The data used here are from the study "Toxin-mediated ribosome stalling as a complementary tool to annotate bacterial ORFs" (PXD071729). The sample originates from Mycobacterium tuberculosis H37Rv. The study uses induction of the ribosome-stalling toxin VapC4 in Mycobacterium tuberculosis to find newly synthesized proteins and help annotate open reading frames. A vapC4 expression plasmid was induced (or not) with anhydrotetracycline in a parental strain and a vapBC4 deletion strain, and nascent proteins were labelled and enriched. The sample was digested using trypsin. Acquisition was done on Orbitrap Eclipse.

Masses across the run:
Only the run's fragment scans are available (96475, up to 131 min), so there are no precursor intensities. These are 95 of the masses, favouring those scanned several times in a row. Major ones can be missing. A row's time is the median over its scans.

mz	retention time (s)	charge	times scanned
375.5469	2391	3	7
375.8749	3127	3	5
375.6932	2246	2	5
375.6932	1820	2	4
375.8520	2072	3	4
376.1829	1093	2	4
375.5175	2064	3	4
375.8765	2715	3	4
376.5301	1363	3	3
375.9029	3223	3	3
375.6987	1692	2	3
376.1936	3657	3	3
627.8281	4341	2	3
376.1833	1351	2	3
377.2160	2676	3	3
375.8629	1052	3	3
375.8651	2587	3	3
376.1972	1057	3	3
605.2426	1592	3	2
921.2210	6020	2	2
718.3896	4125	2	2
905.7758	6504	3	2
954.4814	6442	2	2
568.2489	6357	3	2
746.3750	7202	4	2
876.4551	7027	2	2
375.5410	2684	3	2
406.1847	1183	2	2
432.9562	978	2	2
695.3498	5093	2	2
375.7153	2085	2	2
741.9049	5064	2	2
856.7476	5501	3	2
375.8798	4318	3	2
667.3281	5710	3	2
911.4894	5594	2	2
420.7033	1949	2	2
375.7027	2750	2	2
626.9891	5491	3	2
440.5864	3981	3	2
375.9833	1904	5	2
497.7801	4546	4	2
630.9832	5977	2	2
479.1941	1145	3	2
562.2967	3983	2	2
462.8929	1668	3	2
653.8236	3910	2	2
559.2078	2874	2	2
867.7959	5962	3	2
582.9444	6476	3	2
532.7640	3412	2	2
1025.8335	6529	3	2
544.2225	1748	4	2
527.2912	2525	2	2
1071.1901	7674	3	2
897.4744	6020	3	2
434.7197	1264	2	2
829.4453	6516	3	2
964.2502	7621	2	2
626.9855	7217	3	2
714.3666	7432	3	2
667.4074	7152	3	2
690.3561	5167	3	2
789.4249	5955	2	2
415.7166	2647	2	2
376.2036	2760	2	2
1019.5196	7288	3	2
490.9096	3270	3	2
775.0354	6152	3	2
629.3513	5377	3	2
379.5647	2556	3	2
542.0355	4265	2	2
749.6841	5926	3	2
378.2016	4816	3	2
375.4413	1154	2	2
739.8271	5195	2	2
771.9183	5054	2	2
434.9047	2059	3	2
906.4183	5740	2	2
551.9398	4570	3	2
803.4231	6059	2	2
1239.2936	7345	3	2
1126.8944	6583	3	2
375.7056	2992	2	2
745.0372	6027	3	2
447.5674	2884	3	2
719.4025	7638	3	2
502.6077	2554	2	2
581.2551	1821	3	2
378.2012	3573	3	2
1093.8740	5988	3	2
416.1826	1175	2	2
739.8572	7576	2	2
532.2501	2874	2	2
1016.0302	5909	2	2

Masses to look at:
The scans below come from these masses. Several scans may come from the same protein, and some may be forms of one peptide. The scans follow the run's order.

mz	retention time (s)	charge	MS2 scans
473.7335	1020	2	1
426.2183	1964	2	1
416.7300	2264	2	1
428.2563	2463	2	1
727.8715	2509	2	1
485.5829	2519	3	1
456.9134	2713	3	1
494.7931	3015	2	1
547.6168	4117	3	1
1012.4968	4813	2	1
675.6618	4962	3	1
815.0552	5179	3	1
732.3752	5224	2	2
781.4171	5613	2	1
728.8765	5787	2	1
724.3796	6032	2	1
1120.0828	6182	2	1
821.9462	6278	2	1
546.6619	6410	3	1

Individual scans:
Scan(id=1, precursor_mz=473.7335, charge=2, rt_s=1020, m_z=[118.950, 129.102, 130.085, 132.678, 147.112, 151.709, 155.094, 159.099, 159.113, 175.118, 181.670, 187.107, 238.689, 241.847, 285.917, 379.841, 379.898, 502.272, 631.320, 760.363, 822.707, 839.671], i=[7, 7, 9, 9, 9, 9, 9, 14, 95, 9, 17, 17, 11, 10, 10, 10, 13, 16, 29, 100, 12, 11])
Call: SVEEQQAR
ID confidence: 99%
Ion assignments:
mz,ion
159.113,a2
175.118,y1
187.107,b2
502.272,y4
631.320,y5
760.363,y6

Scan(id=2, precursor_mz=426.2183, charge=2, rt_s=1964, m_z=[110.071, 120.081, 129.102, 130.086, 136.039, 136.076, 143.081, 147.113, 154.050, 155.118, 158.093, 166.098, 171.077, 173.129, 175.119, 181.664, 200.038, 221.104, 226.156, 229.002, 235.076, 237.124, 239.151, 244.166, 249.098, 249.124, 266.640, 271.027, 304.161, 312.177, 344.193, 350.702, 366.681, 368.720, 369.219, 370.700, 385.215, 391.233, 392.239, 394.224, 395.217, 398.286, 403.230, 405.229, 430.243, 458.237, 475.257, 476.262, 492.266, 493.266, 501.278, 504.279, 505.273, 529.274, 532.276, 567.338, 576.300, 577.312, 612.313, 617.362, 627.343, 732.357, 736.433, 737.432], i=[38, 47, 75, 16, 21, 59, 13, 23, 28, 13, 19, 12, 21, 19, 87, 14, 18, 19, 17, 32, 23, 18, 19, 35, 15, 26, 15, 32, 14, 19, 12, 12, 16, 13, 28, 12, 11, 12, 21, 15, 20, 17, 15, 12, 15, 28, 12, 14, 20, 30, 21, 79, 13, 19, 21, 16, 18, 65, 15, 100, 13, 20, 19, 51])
Call: SM(+15.99)ITVER
ID confidence: 99%
Ion assignments:
mz,ion
158.093,y1-NH3
171.077,b2-CH4SO
175.119,y1
235.076,b2
304.161,y2
385.215,y3-H2O
403.230,y3
504.279,y4
617.362,y5

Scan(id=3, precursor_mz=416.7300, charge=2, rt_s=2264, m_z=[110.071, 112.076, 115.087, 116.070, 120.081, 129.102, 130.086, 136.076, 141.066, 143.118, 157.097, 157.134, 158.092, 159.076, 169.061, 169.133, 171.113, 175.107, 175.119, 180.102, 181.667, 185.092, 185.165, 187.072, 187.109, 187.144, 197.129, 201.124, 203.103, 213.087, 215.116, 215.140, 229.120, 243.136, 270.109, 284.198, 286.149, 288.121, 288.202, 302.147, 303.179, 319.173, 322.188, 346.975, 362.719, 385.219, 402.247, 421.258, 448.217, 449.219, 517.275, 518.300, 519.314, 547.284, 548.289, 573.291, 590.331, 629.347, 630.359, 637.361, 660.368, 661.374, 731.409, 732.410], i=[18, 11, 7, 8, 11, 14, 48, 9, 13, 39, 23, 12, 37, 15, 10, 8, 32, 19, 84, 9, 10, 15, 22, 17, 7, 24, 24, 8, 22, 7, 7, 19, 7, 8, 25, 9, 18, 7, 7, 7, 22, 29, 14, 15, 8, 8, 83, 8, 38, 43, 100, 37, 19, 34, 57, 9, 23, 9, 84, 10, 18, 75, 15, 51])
Call: TTIDVAGR
ID confidence: 99%
Ion assignments:
mz,ion
158.092,y1-NH3
175.107,a2
175.119,y1
185.092,b2-H2O
203.103,b2
215.116,y2-NH3
286.149,y3-NH3
303.179,y3
385.219,y4-NH3
402.247,y4
517.275,y5
630.359,y6
731.409,y7
Likely interfering peptide: VALVEGSR (2+), giving b2 171.113, b3 284.198, y3 319.173, y4 448.217, y5 547.284, y6 660.368

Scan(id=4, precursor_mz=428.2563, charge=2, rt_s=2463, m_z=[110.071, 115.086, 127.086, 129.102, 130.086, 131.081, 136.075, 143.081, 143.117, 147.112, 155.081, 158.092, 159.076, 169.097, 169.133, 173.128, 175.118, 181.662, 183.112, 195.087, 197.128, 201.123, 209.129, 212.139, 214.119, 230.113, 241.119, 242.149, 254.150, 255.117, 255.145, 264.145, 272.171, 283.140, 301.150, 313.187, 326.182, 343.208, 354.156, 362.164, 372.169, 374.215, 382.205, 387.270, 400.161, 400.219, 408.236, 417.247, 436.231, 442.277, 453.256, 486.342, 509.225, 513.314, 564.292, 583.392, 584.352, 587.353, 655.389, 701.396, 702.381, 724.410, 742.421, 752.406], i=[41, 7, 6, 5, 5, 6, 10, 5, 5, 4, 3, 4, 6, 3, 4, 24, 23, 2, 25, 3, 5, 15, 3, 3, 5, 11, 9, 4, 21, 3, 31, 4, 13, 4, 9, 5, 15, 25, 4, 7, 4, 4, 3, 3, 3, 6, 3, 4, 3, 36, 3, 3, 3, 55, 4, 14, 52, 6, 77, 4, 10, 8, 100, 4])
Call: ISAAAVAPR
ID confidence: 99%
Ion assignments:
mz,ion
115.086,internal-AA-CO
131.081,internal-SA-CO
143.081,internal-AA
158.092,y1-NH3
159.076,internal-SA
169.097,internal-AP
173.128,a2
175.118,y1
183.112,b2-H2O
201.123,b2
214.119,internal-AAA
230.113,internal-SAA
242.149,internal-AAV
254.150,b3-H2O
255.145,y2-NH3
272.171,y2
301.150,internal-SAAA
313.187,internal-AAAV
326.182,y3-NH3
343.208,y3
442.277,y4
513.314,y5
584.352,y6
655.389,y7
724.410,y8-H2O
742.421,y8

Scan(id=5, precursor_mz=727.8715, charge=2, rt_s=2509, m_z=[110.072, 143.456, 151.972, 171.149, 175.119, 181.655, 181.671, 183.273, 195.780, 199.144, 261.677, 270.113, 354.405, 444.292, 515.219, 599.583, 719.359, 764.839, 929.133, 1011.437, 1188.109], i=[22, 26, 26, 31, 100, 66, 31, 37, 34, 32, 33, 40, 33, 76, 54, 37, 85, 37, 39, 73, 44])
Call: RAGDDVQPGDVAVR
ID confidence: 60%
Other candidates: other, 40%
Ion assignments:
mz,ion
175.119,y1
444.292,y4
515.219,b5
719.359,precursor-NH3++
1011.437,b10

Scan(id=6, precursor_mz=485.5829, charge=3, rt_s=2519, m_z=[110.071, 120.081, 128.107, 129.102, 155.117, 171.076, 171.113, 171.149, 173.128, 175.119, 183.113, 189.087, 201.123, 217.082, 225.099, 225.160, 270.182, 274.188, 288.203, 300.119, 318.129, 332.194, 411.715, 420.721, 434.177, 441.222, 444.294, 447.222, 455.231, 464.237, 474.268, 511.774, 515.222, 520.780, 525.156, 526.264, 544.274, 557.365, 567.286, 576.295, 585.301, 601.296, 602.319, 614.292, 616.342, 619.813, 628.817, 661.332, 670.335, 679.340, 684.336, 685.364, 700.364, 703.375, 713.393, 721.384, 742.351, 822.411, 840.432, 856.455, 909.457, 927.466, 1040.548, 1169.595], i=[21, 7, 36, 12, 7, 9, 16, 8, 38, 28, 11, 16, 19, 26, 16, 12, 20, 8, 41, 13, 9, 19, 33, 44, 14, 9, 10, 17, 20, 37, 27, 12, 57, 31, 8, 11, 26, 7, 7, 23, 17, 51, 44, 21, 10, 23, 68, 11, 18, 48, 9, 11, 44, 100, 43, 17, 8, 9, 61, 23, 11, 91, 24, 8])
Call: RAGDDVQPGDVAVR
ID confidence: 90%
Ion assignments:
mz,ion
175.119,y1
274.188,y2
444.294,y4
515.222,b5
614.292,b6
616.342,y6
713.393,y7
742.351,b7
Likely interfering peptide: VTSELSHTQGELR (3+), giving b2 201.123, y2 288.203, y4 474.268, y6 703.375, y7 840.432, y8 927.466, y9 1040.548, y10 1169.595

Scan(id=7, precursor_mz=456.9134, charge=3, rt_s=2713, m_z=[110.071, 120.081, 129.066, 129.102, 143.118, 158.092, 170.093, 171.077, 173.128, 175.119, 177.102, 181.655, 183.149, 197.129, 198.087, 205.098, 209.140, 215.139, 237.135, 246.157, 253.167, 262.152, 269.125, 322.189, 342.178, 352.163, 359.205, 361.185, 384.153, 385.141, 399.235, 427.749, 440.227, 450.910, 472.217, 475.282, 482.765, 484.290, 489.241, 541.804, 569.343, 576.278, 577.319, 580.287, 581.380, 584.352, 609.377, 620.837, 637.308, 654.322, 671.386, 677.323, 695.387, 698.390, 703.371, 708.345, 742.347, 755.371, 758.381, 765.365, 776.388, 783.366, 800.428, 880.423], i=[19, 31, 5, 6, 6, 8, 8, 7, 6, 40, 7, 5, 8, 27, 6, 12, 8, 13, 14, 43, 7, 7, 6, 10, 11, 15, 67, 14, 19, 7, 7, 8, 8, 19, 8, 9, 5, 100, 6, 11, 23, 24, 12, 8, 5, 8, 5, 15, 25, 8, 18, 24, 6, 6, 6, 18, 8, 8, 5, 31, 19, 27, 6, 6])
Call: QSADIREPIPSR
ID confidence: 99%
Ion assignments:
mz,ion
158.092,y1-NH3
175.119,y1
198.087,b2-H2O
262.152,y2
269.125,b3-H2O
342.178,y3-NH3
359.205,y3
384.153,b4-H2O
385.141,b4-NH3
399.235,internal-IRE
427.749,y7++
450.910,precursor-H2O+++
475.282,y8-H2O++
484.290,y8++
541.804,y9++
569.343,y5
577.319,y10++
620.837,y11++
654.322,b6-NH3
698.390,y6
783.366,b7-NH3
880.423,b8-NH3

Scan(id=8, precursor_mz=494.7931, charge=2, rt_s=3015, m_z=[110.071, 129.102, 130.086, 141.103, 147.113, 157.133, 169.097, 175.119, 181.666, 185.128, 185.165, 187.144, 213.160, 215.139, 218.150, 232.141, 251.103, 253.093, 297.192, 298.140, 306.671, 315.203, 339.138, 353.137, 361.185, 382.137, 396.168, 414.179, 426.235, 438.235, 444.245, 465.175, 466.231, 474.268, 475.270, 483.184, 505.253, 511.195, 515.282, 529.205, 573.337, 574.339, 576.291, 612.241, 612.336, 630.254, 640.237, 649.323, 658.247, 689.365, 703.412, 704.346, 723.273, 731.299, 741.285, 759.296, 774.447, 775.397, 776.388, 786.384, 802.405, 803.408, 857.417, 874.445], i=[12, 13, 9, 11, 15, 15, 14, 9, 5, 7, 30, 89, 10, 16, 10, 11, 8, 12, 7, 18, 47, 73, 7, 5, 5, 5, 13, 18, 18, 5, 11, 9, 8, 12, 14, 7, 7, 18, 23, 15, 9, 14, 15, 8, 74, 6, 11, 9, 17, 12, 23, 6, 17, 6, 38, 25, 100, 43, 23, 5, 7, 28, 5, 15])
Call: TIAGATVISR
ID confidence: 90%
Ion assignments:
mz,ion
175.119,y1
187.144,a2
215.139,b2
515.282,b6
703.412,y7
774.447,y8
Likely interfering peptide: EFHDETLPAEPAK (3+), giving y1 147.113, y2 218.150, y3 315.203, b3 414.179, y4 444.245, b4 529.205, y6 612.336, b5 658.247, b6 759.296

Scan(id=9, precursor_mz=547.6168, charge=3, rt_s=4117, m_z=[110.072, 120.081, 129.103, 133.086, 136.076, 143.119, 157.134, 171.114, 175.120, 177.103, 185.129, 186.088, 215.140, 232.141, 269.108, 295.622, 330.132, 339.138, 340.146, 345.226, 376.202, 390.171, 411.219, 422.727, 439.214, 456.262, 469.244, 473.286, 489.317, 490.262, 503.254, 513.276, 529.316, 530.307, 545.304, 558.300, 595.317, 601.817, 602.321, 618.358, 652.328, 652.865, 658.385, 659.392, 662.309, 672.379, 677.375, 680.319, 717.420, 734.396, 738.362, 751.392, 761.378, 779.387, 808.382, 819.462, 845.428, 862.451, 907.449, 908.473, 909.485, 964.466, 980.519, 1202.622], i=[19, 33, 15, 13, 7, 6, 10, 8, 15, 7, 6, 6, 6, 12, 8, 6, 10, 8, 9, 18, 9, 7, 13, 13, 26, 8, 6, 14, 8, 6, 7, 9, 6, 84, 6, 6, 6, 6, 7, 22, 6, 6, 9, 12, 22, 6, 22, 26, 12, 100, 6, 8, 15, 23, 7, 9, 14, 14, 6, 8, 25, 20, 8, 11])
Call: VAMHPGSVQGFGQLGR
ID confidence: 99%
Ion assignments:
mz,ion
110.072,immonium H
120.081,immonium F
143.119,a2
171.114,b2
175.120,y1
186.088,internal-QG
232.141,y2
269.108,internal-MH
340.146,internal-AMH
345.226,y3
411.219,a4
439.214,b4
456.262,y4-NH3
469.244,internal-PGSVQ
473.286,y4
513.276,y5-NH3
530.307,y5
601.817,y12++
602.321,y12++ isotope
652.328,a7
662.309,b7-H2O
677.375,y6
680.319,b7
734.396,y7
751.392,a8
761.378,b8-H2O
779.387,b8
845.428,y8-NH3
862.451,y8
907.449,b9
964.466,b10
1202.622,y12

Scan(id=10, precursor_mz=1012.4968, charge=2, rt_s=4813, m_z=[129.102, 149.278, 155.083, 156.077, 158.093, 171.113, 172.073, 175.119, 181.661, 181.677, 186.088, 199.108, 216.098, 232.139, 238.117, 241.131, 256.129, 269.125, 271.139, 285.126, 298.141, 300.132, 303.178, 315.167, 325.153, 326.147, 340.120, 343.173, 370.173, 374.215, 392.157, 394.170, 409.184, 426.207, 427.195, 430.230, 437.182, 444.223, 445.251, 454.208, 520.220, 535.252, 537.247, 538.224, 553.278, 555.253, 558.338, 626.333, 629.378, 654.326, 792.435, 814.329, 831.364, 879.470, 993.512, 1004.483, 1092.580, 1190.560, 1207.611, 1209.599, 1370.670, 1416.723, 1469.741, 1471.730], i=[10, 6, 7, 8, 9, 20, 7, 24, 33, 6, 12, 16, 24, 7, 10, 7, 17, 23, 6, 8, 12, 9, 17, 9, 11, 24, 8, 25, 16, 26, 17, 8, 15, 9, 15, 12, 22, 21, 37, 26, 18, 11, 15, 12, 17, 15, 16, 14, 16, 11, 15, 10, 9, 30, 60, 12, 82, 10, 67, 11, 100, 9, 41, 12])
Call: TPGNGQVYDVNSYALAAAGR
ID confidence: 99%
Ion assignments:
mz,ion
155.083,internal-PG
158.093,y1-NH3
171.113,a2
172.073,internal-GN
175.119,y1
186.088,internal-GQ
199.108,b2
232.139,y2
238.117,b3-H2O
256.129,b3
269.125,internal-PGN
271.139,internal-AAAG
300.132,internal-NGQ
303.178,y3
326.147,internal-PGNG
370.173,b4
374.215,y4
409.184,b5-H2O
427.195,b5
445.251,y5
454.208,internal-PGNGQ
537.247,b6-H2O
538.224,b6-NH3
555.253,b6
558.338,y6
629.378,y7
654.326,b7
792.435,y8
879.470,y9
993.512,y10
1092.580,y11
1207.611,y12
1370.670,y13
1469.741,y14

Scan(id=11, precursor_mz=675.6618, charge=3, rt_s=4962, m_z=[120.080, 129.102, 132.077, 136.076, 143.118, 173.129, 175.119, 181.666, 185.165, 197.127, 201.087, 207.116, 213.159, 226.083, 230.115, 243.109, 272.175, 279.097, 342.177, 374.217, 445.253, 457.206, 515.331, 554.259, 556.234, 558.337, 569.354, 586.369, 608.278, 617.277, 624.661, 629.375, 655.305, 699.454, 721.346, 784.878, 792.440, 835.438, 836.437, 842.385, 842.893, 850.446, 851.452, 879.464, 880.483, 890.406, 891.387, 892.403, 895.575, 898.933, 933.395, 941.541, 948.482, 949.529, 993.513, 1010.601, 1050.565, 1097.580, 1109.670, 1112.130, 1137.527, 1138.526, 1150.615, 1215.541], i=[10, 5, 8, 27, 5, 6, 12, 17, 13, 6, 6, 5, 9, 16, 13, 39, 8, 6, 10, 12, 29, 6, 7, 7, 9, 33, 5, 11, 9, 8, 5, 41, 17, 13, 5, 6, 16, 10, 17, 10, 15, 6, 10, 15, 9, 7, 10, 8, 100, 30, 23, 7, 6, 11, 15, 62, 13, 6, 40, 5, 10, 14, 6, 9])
Against scan 10, this peptide measures about 0.98 Da heavier. Shared peaks include that scan's y1, y4, y5, y6, y7, y8, y9 and y10. Shifted by that mass: that scan's b6 to 556.234, b7 to 655.305.
Call: TPGN(+0.98)GQVYDVNSYALAAAGR
ID confidence: 90%
Ion assignments:
mz,ion
136.076,immonium Y
175.119,y1
374.217,y4
445.253,y5
554.259,internal-PGN(+0.98)GQV
556.234,b6
558.337,y6
629.375,y7
655.305,b7
792.440,y8
879.464,y9
933.395,b9
993.513,y10
1215.541,b12-H2O

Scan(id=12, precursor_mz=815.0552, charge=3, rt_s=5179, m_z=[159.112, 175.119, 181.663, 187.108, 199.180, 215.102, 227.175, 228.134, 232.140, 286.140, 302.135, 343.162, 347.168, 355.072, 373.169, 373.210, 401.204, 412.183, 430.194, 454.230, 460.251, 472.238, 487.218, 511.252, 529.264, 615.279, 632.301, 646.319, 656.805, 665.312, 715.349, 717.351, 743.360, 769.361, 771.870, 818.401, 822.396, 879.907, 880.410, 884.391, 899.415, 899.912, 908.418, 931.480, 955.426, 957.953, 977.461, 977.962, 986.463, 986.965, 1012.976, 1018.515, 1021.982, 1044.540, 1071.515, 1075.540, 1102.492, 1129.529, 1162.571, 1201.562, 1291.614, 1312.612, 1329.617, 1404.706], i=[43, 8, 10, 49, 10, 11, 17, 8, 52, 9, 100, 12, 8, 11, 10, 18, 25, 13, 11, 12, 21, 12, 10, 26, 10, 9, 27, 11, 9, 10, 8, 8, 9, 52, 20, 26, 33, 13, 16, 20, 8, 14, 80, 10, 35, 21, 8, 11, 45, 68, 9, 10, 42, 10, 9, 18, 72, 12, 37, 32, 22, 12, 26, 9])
Call: SVDVAGVGDTGGVQVFADHGDLDGR
ID confidence: 99%
Ion assignments:
mz,ion
159.112,a2
175.119,y1
187.108,b2
215.102,internal-VD
228.134,internal-VQ
232.140,y2
286.140,internal-DVA
302.135,b3
343.162,internal-DVAG
347.168,y3
373.169,internal-VGDT
373.210,a4
401.204,b4
454.230,b5-H2O
460.251,y4
472.238,b5
511.252,b6-H2O
529.264,b6
615.279,y6-NH3
632.301,y6
656.805,y12-NH3++
665.312,y12++
743.360,y14++
769.361,y7
771.870,y15++
822.396,y16++
879.907,y17++
880.410,y17++ isotope
884.391,y8
899.415,y18-H2O++
899.912,y18-NH3++
908.418,y18++
955.426,y9
957.953,y19++
977.461,y20-H2O++
977.962,y20-H2O++ isotope
986.463,y20++
986.965,y20++ isotope
1012.976,y21-H2O++
1021.982,y21++
1071.515,y22++
1102.492,y10
1201.562,y11
1329.617,y12
Likely interfering peptide: LLLESGSITAGEIGDR (2+), giving b2 227.175, y6 646.319, y7 717.351, y8 818.401, y9 931.480, y10 1018.515, y11 1075.540, y12 1162.571, y13 1291.614, y14 1404.706

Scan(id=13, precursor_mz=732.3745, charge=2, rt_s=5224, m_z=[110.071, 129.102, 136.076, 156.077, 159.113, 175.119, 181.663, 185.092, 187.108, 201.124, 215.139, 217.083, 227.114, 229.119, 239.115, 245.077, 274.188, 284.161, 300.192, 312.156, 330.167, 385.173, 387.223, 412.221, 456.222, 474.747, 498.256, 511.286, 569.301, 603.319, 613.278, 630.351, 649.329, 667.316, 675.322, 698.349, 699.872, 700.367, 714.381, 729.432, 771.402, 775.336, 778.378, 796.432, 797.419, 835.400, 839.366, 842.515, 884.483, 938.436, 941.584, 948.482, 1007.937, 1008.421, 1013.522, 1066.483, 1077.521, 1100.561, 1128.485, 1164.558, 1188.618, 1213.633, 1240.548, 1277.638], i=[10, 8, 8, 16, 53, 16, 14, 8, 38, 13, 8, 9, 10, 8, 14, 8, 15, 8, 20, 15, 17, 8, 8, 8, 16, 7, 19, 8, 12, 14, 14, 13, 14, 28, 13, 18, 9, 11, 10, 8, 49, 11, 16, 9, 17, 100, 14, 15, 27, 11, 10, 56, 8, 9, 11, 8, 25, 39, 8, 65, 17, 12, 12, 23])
Call: SVLSELGEM(+15.99)EVVR
ID confidence: 99%
Ion assignments:
mz,ion
159.113,a2
175.119,y1
187.108,b2
201.124,internal-LS
217.083,internal-SE
229.119,internal-EV
274.188,y2
300.192,b3
312.156,internal-LSE-H2O
330.167,internal-LSE
387.223,b4
474.747,y8++
498.256,b5-H2O
649.329,y5
714.381,y6-CH4SO
771.402,y7-CH4SO
778.378,y6
835.400,y7
884.483,y8-CH4SO
948.482,y8
1013.522,y9-CH4SO
1077.521,y9
1100.561,y10-CH4SO
1164.558,y10
1277.638,y11
Likely interfering peptide: LPSVQVGDPFM(+15.99)EK (2+), giving y5 667.316, y7 839.366, y8 938.436, y9 1066.483

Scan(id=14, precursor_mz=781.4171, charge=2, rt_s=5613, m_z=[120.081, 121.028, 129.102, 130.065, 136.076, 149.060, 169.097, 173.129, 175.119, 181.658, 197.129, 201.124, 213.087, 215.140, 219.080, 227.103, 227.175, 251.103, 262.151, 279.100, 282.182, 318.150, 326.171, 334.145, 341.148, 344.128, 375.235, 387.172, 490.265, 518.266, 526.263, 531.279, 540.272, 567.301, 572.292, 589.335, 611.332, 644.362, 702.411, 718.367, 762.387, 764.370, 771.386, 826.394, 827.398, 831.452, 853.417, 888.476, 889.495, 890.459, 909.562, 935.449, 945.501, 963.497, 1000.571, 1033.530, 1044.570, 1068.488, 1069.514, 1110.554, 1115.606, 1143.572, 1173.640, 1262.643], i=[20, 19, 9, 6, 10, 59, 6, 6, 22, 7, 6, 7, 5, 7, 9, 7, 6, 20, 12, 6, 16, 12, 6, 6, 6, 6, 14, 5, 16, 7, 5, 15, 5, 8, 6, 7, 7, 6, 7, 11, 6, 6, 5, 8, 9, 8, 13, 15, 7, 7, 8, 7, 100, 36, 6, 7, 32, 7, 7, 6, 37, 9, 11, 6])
Call: LSVM(+15.99)AVGGELVDISR
ID confidence: 99%
Ion assignments:
mz,ion
173.129,a2
175.119,y1
201.124,b2
262.151,y2
282.182,b3-H2O
318.150,internal-VM(+15.99)A
334.145,internal-SVM(+15.99)
375.235,y3
490.265,y4
518.266,b5
589.335,y5
702.411,y6
831.452,y7
888.476,y8
945.501,y9
1044.570,y10
1115.606,y11
1262.643,y12

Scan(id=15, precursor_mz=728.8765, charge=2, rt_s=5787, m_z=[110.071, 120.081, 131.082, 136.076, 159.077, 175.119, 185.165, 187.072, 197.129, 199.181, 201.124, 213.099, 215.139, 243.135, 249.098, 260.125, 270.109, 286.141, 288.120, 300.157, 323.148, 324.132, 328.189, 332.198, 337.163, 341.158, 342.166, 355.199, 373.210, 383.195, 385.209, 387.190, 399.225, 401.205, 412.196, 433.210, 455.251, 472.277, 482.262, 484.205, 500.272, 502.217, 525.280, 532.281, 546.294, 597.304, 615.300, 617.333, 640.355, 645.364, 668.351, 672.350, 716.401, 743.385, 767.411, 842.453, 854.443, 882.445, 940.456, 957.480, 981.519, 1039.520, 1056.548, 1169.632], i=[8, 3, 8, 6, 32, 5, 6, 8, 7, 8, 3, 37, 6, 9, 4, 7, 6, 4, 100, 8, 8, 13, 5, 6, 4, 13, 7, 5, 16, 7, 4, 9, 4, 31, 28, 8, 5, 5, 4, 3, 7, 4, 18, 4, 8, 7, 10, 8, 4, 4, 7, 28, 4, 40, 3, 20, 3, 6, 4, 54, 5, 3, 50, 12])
Call: TGEIVDVAFLAQHG
ID confidence: 99%
Ion assignments:
mz,ion
110.071,immonium H
120.081,immonium F
131.082,a2
159.077,b2
187.072,internal-GE
213.099,y2
215.139,internal-EI-CO
243.135,internal-EI
260.125,a3
270.109,b3-H2O
286.141,internal-DVA
288.120,b3
300.157,internal-GEI
323.148,y3-H2O
324.132,y3-NH3
328.189,internal-IVD
332.198,internal-AFL
337.163,internal-AQH
341.158,y3
373.210,a4
383.195,b4-H2O
385.209,internal-VDVA
399.225,internal-GEIV
401.205,b4
412.196,y4
433.210,internal-DVAF
472.277,a5
482.262,b5-H2O
500.272,b5
525.280,y5
615.300,b6
672.350,y6
743.385,y7
842.453,y8
940.456,y9-NH3
957.480,y9
1039.520,y10-NH3
1056.548,y10
1169.632,y11

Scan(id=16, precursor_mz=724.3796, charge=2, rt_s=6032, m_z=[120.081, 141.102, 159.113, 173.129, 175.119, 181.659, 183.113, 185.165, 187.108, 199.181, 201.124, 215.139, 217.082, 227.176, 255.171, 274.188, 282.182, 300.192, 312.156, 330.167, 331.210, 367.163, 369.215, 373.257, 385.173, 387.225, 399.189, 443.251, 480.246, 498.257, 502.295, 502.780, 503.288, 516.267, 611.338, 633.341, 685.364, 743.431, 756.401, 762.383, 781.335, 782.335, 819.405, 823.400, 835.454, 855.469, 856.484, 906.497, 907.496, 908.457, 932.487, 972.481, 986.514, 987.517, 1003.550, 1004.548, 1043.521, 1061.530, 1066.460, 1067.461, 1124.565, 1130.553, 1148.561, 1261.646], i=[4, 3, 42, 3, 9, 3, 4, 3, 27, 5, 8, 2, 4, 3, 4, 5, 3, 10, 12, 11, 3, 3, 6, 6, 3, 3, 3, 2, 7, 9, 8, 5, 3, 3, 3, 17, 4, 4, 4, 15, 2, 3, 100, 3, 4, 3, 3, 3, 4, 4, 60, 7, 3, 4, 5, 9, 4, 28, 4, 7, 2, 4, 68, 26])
Compared with scan 13, the neutral mass is about 15.99 Da lighter. Shared peaks include scan 13's b2, b3, b4, y1 and y2. Shifted by that mass: scan 13's y5 to 633.341, y6 to 762.383, y7 to 819.405, y8 to 932.487, y9 to 1061.530.
Call: SVLSELGEMEVVR
ID confidence: 99%
Ion assignments:
mz,ion
159.113,a2
173.129,internal-LS-CO
175.119,y1
183.113,internal-LS-H2O
187.108,b2
201.124,internal-LS
217.082,internal-SE
274.188,y2
282.182,b3-H2O
300.192,b3
312.156,internal-LSE-H2O
330.167,internal-LSE
369.215,b4-H2O
373.257,y3
387.225,b4
443.251,internal-LSEL
498.257,b5-H2O
502.295,y4
516.267,b5
611.338,b6-H2O
633.341,y5
762.383,y6
819.405,y7
932.487,y8
1043.521,y9-H2O
1061.530,y9
1130.553,y10-H2O
1148.561,y10
1261.646,y11
Likely interfering peptide: WDHVQDIGDVPAFELDAIK (3+), giving y7 835.454, y8 906.497, y9 1003.550, b9 1066.460

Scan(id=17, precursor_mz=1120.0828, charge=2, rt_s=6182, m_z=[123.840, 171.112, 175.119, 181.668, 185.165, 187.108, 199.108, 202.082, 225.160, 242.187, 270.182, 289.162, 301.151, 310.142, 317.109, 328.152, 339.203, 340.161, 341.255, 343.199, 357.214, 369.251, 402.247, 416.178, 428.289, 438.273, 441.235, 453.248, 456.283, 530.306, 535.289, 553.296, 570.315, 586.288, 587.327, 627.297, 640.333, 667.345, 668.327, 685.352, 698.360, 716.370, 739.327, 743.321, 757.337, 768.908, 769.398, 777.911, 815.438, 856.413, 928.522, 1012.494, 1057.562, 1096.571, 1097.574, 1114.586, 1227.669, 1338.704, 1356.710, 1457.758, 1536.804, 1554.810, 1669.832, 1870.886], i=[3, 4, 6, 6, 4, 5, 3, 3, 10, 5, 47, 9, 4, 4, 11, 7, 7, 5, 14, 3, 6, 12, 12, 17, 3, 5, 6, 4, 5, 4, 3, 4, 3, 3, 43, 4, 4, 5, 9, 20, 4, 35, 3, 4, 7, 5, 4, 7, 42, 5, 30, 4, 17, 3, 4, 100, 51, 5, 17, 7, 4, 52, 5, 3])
Call: VGIVSNDPTELGEIVEGQLNR
ID confidence: 99%
Ion assignments:
mz,ion
171.112,internal-GI
175.119,y1
187.108,internal-VS
199.108,internal-PT
202.082,internal-SN
242.187,a3
270.182,b3
289.162,y2
301.151,internal-VSN
310.142,internal-PTE-H2O
317.109,internal-SND
328.152,internal-PTE
341.255,a4
357.214,internal-GIVS
369.251,b4
402.247,y3
416.178,internal-VSND
428.289,a5
438.273,b5-H2O
441.235,internal-PTEL
456.283,b5
530.306,y4
553.296,b6-NH3
587.327,y5
627.297,internal-PTELGE
667.345,b7-H2O
668.327,b7-NH3
685.352,b7
698.360,y6-H2O
716.370,y6
768.908,y14-H2O++
769.398,y14-NH3++
777.911,y14++
815.438,y7
928.522,y8
1012.494,b10
1057.562,y9
1096.571,y10-H2O
1097.574,y10-H2O isotope
1114.586,y10
1227.669,y11
1338.704,y12-H2O
1356.710,y12
1457.758,y13
1536.804,y14-H2O
1554.810,y14
1669.832,y15

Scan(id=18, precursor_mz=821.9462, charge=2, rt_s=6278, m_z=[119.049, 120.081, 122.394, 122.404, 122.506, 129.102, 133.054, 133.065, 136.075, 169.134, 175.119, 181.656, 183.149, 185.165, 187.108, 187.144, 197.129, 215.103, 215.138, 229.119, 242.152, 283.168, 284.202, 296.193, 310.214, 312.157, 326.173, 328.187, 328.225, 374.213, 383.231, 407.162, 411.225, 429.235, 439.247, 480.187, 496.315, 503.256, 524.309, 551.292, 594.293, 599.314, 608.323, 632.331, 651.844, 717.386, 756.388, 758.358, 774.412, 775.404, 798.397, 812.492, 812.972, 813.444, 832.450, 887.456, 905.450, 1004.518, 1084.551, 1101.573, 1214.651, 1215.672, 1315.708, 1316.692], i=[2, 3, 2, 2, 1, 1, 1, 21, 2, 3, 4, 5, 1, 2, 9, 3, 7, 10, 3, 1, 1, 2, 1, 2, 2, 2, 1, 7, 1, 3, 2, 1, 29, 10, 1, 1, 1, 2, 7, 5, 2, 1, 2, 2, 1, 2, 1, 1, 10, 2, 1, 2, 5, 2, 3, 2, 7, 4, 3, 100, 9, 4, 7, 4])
Call: DVLTLPVMGTIEAGAR
ID confidence: 99%
Ion assignments:
mz,ion
169.134,internal-PV-CO
175.119,y1
187.108,a2
187.144,internal-LT-CO
197.129,internal-PV
215.103,b2
215.138,internal-LT
310.214,internal-LPV
328.187,b3
328.225,internal-LTL
374.213,y4
411.225,b4-H2O
429.235,b4
503.256,y5
524.309,b5-H2O
551.292,y11++
599.314,y6-NH3
717.386,y7
774.412,y8
905.450,y9
1004.518,y10
1084.551,y11-NH3
1101.573,y11
1214.651,y12
1315.708,y13

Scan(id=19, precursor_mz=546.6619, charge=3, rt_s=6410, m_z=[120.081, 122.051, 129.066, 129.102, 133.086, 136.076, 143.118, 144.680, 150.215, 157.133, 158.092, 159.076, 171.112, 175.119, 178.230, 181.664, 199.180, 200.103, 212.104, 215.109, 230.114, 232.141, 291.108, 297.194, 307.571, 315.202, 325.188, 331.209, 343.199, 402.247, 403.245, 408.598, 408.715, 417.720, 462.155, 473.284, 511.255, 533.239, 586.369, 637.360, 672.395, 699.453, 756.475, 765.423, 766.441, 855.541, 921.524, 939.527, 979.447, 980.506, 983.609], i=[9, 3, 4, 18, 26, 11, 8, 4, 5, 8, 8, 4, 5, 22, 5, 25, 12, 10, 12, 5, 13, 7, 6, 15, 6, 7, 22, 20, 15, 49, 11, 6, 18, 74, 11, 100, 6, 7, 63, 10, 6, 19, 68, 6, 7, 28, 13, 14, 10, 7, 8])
Call: AGTIIGAAQVGLLAAVGR
ID confidence: 99%
Ion assignments:
mz,ion
129.066,b2
143.118,internal-IG-CO
158.092,y1-NH3
159.076,internal-GT
171.112,internal-IG
175.119,y1
200.103,internal-AQ
212.104,b3-H2O
230.114,b3
232.141,y2
315.202,a4
325.188,b4-H2O
331.209,y3
343.199,b4
402.247,y4
473.284,y5
586.369,y6
699.453,y7
756.475,y8
765.423,b9-H2O
855.541,y9
921.524,b11-H2O
939.527,b11
983.609,y10

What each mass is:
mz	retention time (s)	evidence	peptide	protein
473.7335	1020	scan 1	SVEEQQAR	moeA1
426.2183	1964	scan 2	SM(+15.99)ITVER	pcp
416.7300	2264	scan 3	TTIDVAGR	vapB40
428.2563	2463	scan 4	ISAAAVAPR	moeA1
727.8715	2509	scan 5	RAGDDVQPGDVAVR (uncertain)	moeA1, if the peptide is right
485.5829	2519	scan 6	RAGDDVQPGDVAVR	moeA1
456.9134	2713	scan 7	QSADIREPIPSR	pcp
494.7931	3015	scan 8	TIAGATVISR	pcp
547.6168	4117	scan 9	VAMHPGSVQGFGQLGR	moeA1
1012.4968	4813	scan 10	TPGNGQVYDVNSYALAAAGR	moeA1
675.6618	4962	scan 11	TPGN(+0.98)GQVYDVNSYALAAAGR	moeA1
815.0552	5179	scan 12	SVDVAGVGDTGGVQVFADHGDLDGR	moeA1
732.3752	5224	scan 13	SVLSELGEM(+15.99)EVVR	moeA1
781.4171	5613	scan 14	LSVM(+15.99)AVGGELVDISR	moeA1
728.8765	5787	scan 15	TGEIVDVAFLAQHG	moeA1
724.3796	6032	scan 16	SVLSELGEMEVVR	moeA1
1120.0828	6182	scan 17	VGIVSNDPTELGEIVEGQLNR	moeA1
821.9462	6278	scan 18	DVLTLPVMGTIEAGAR	moeA1
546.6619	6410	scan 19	AGTIIGAAQVGLLAAVGR	moeA1

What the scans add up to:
- Scans 1, 4, 6, 9, 10, 11, 12, 13, 14, 15, 16, 17, 18 and 19: 12 peptides of Molybdopterin molybdenumtransferase 1 (moeA1, P9WJQ7). These scans cover residues 3-19, 58-98, 151-182, 193-227, 236-256, 276-304 and 413-426 of its 426 residues. Scan 5 may belong here too.
- Scans 2, 7 and 8: 3 peptides of Pyrrolidone-carboxylate peptidase (pcp, P9WIJ5). These scans cover residues 31-40, 75-81 and 208-219 of its 222 residues.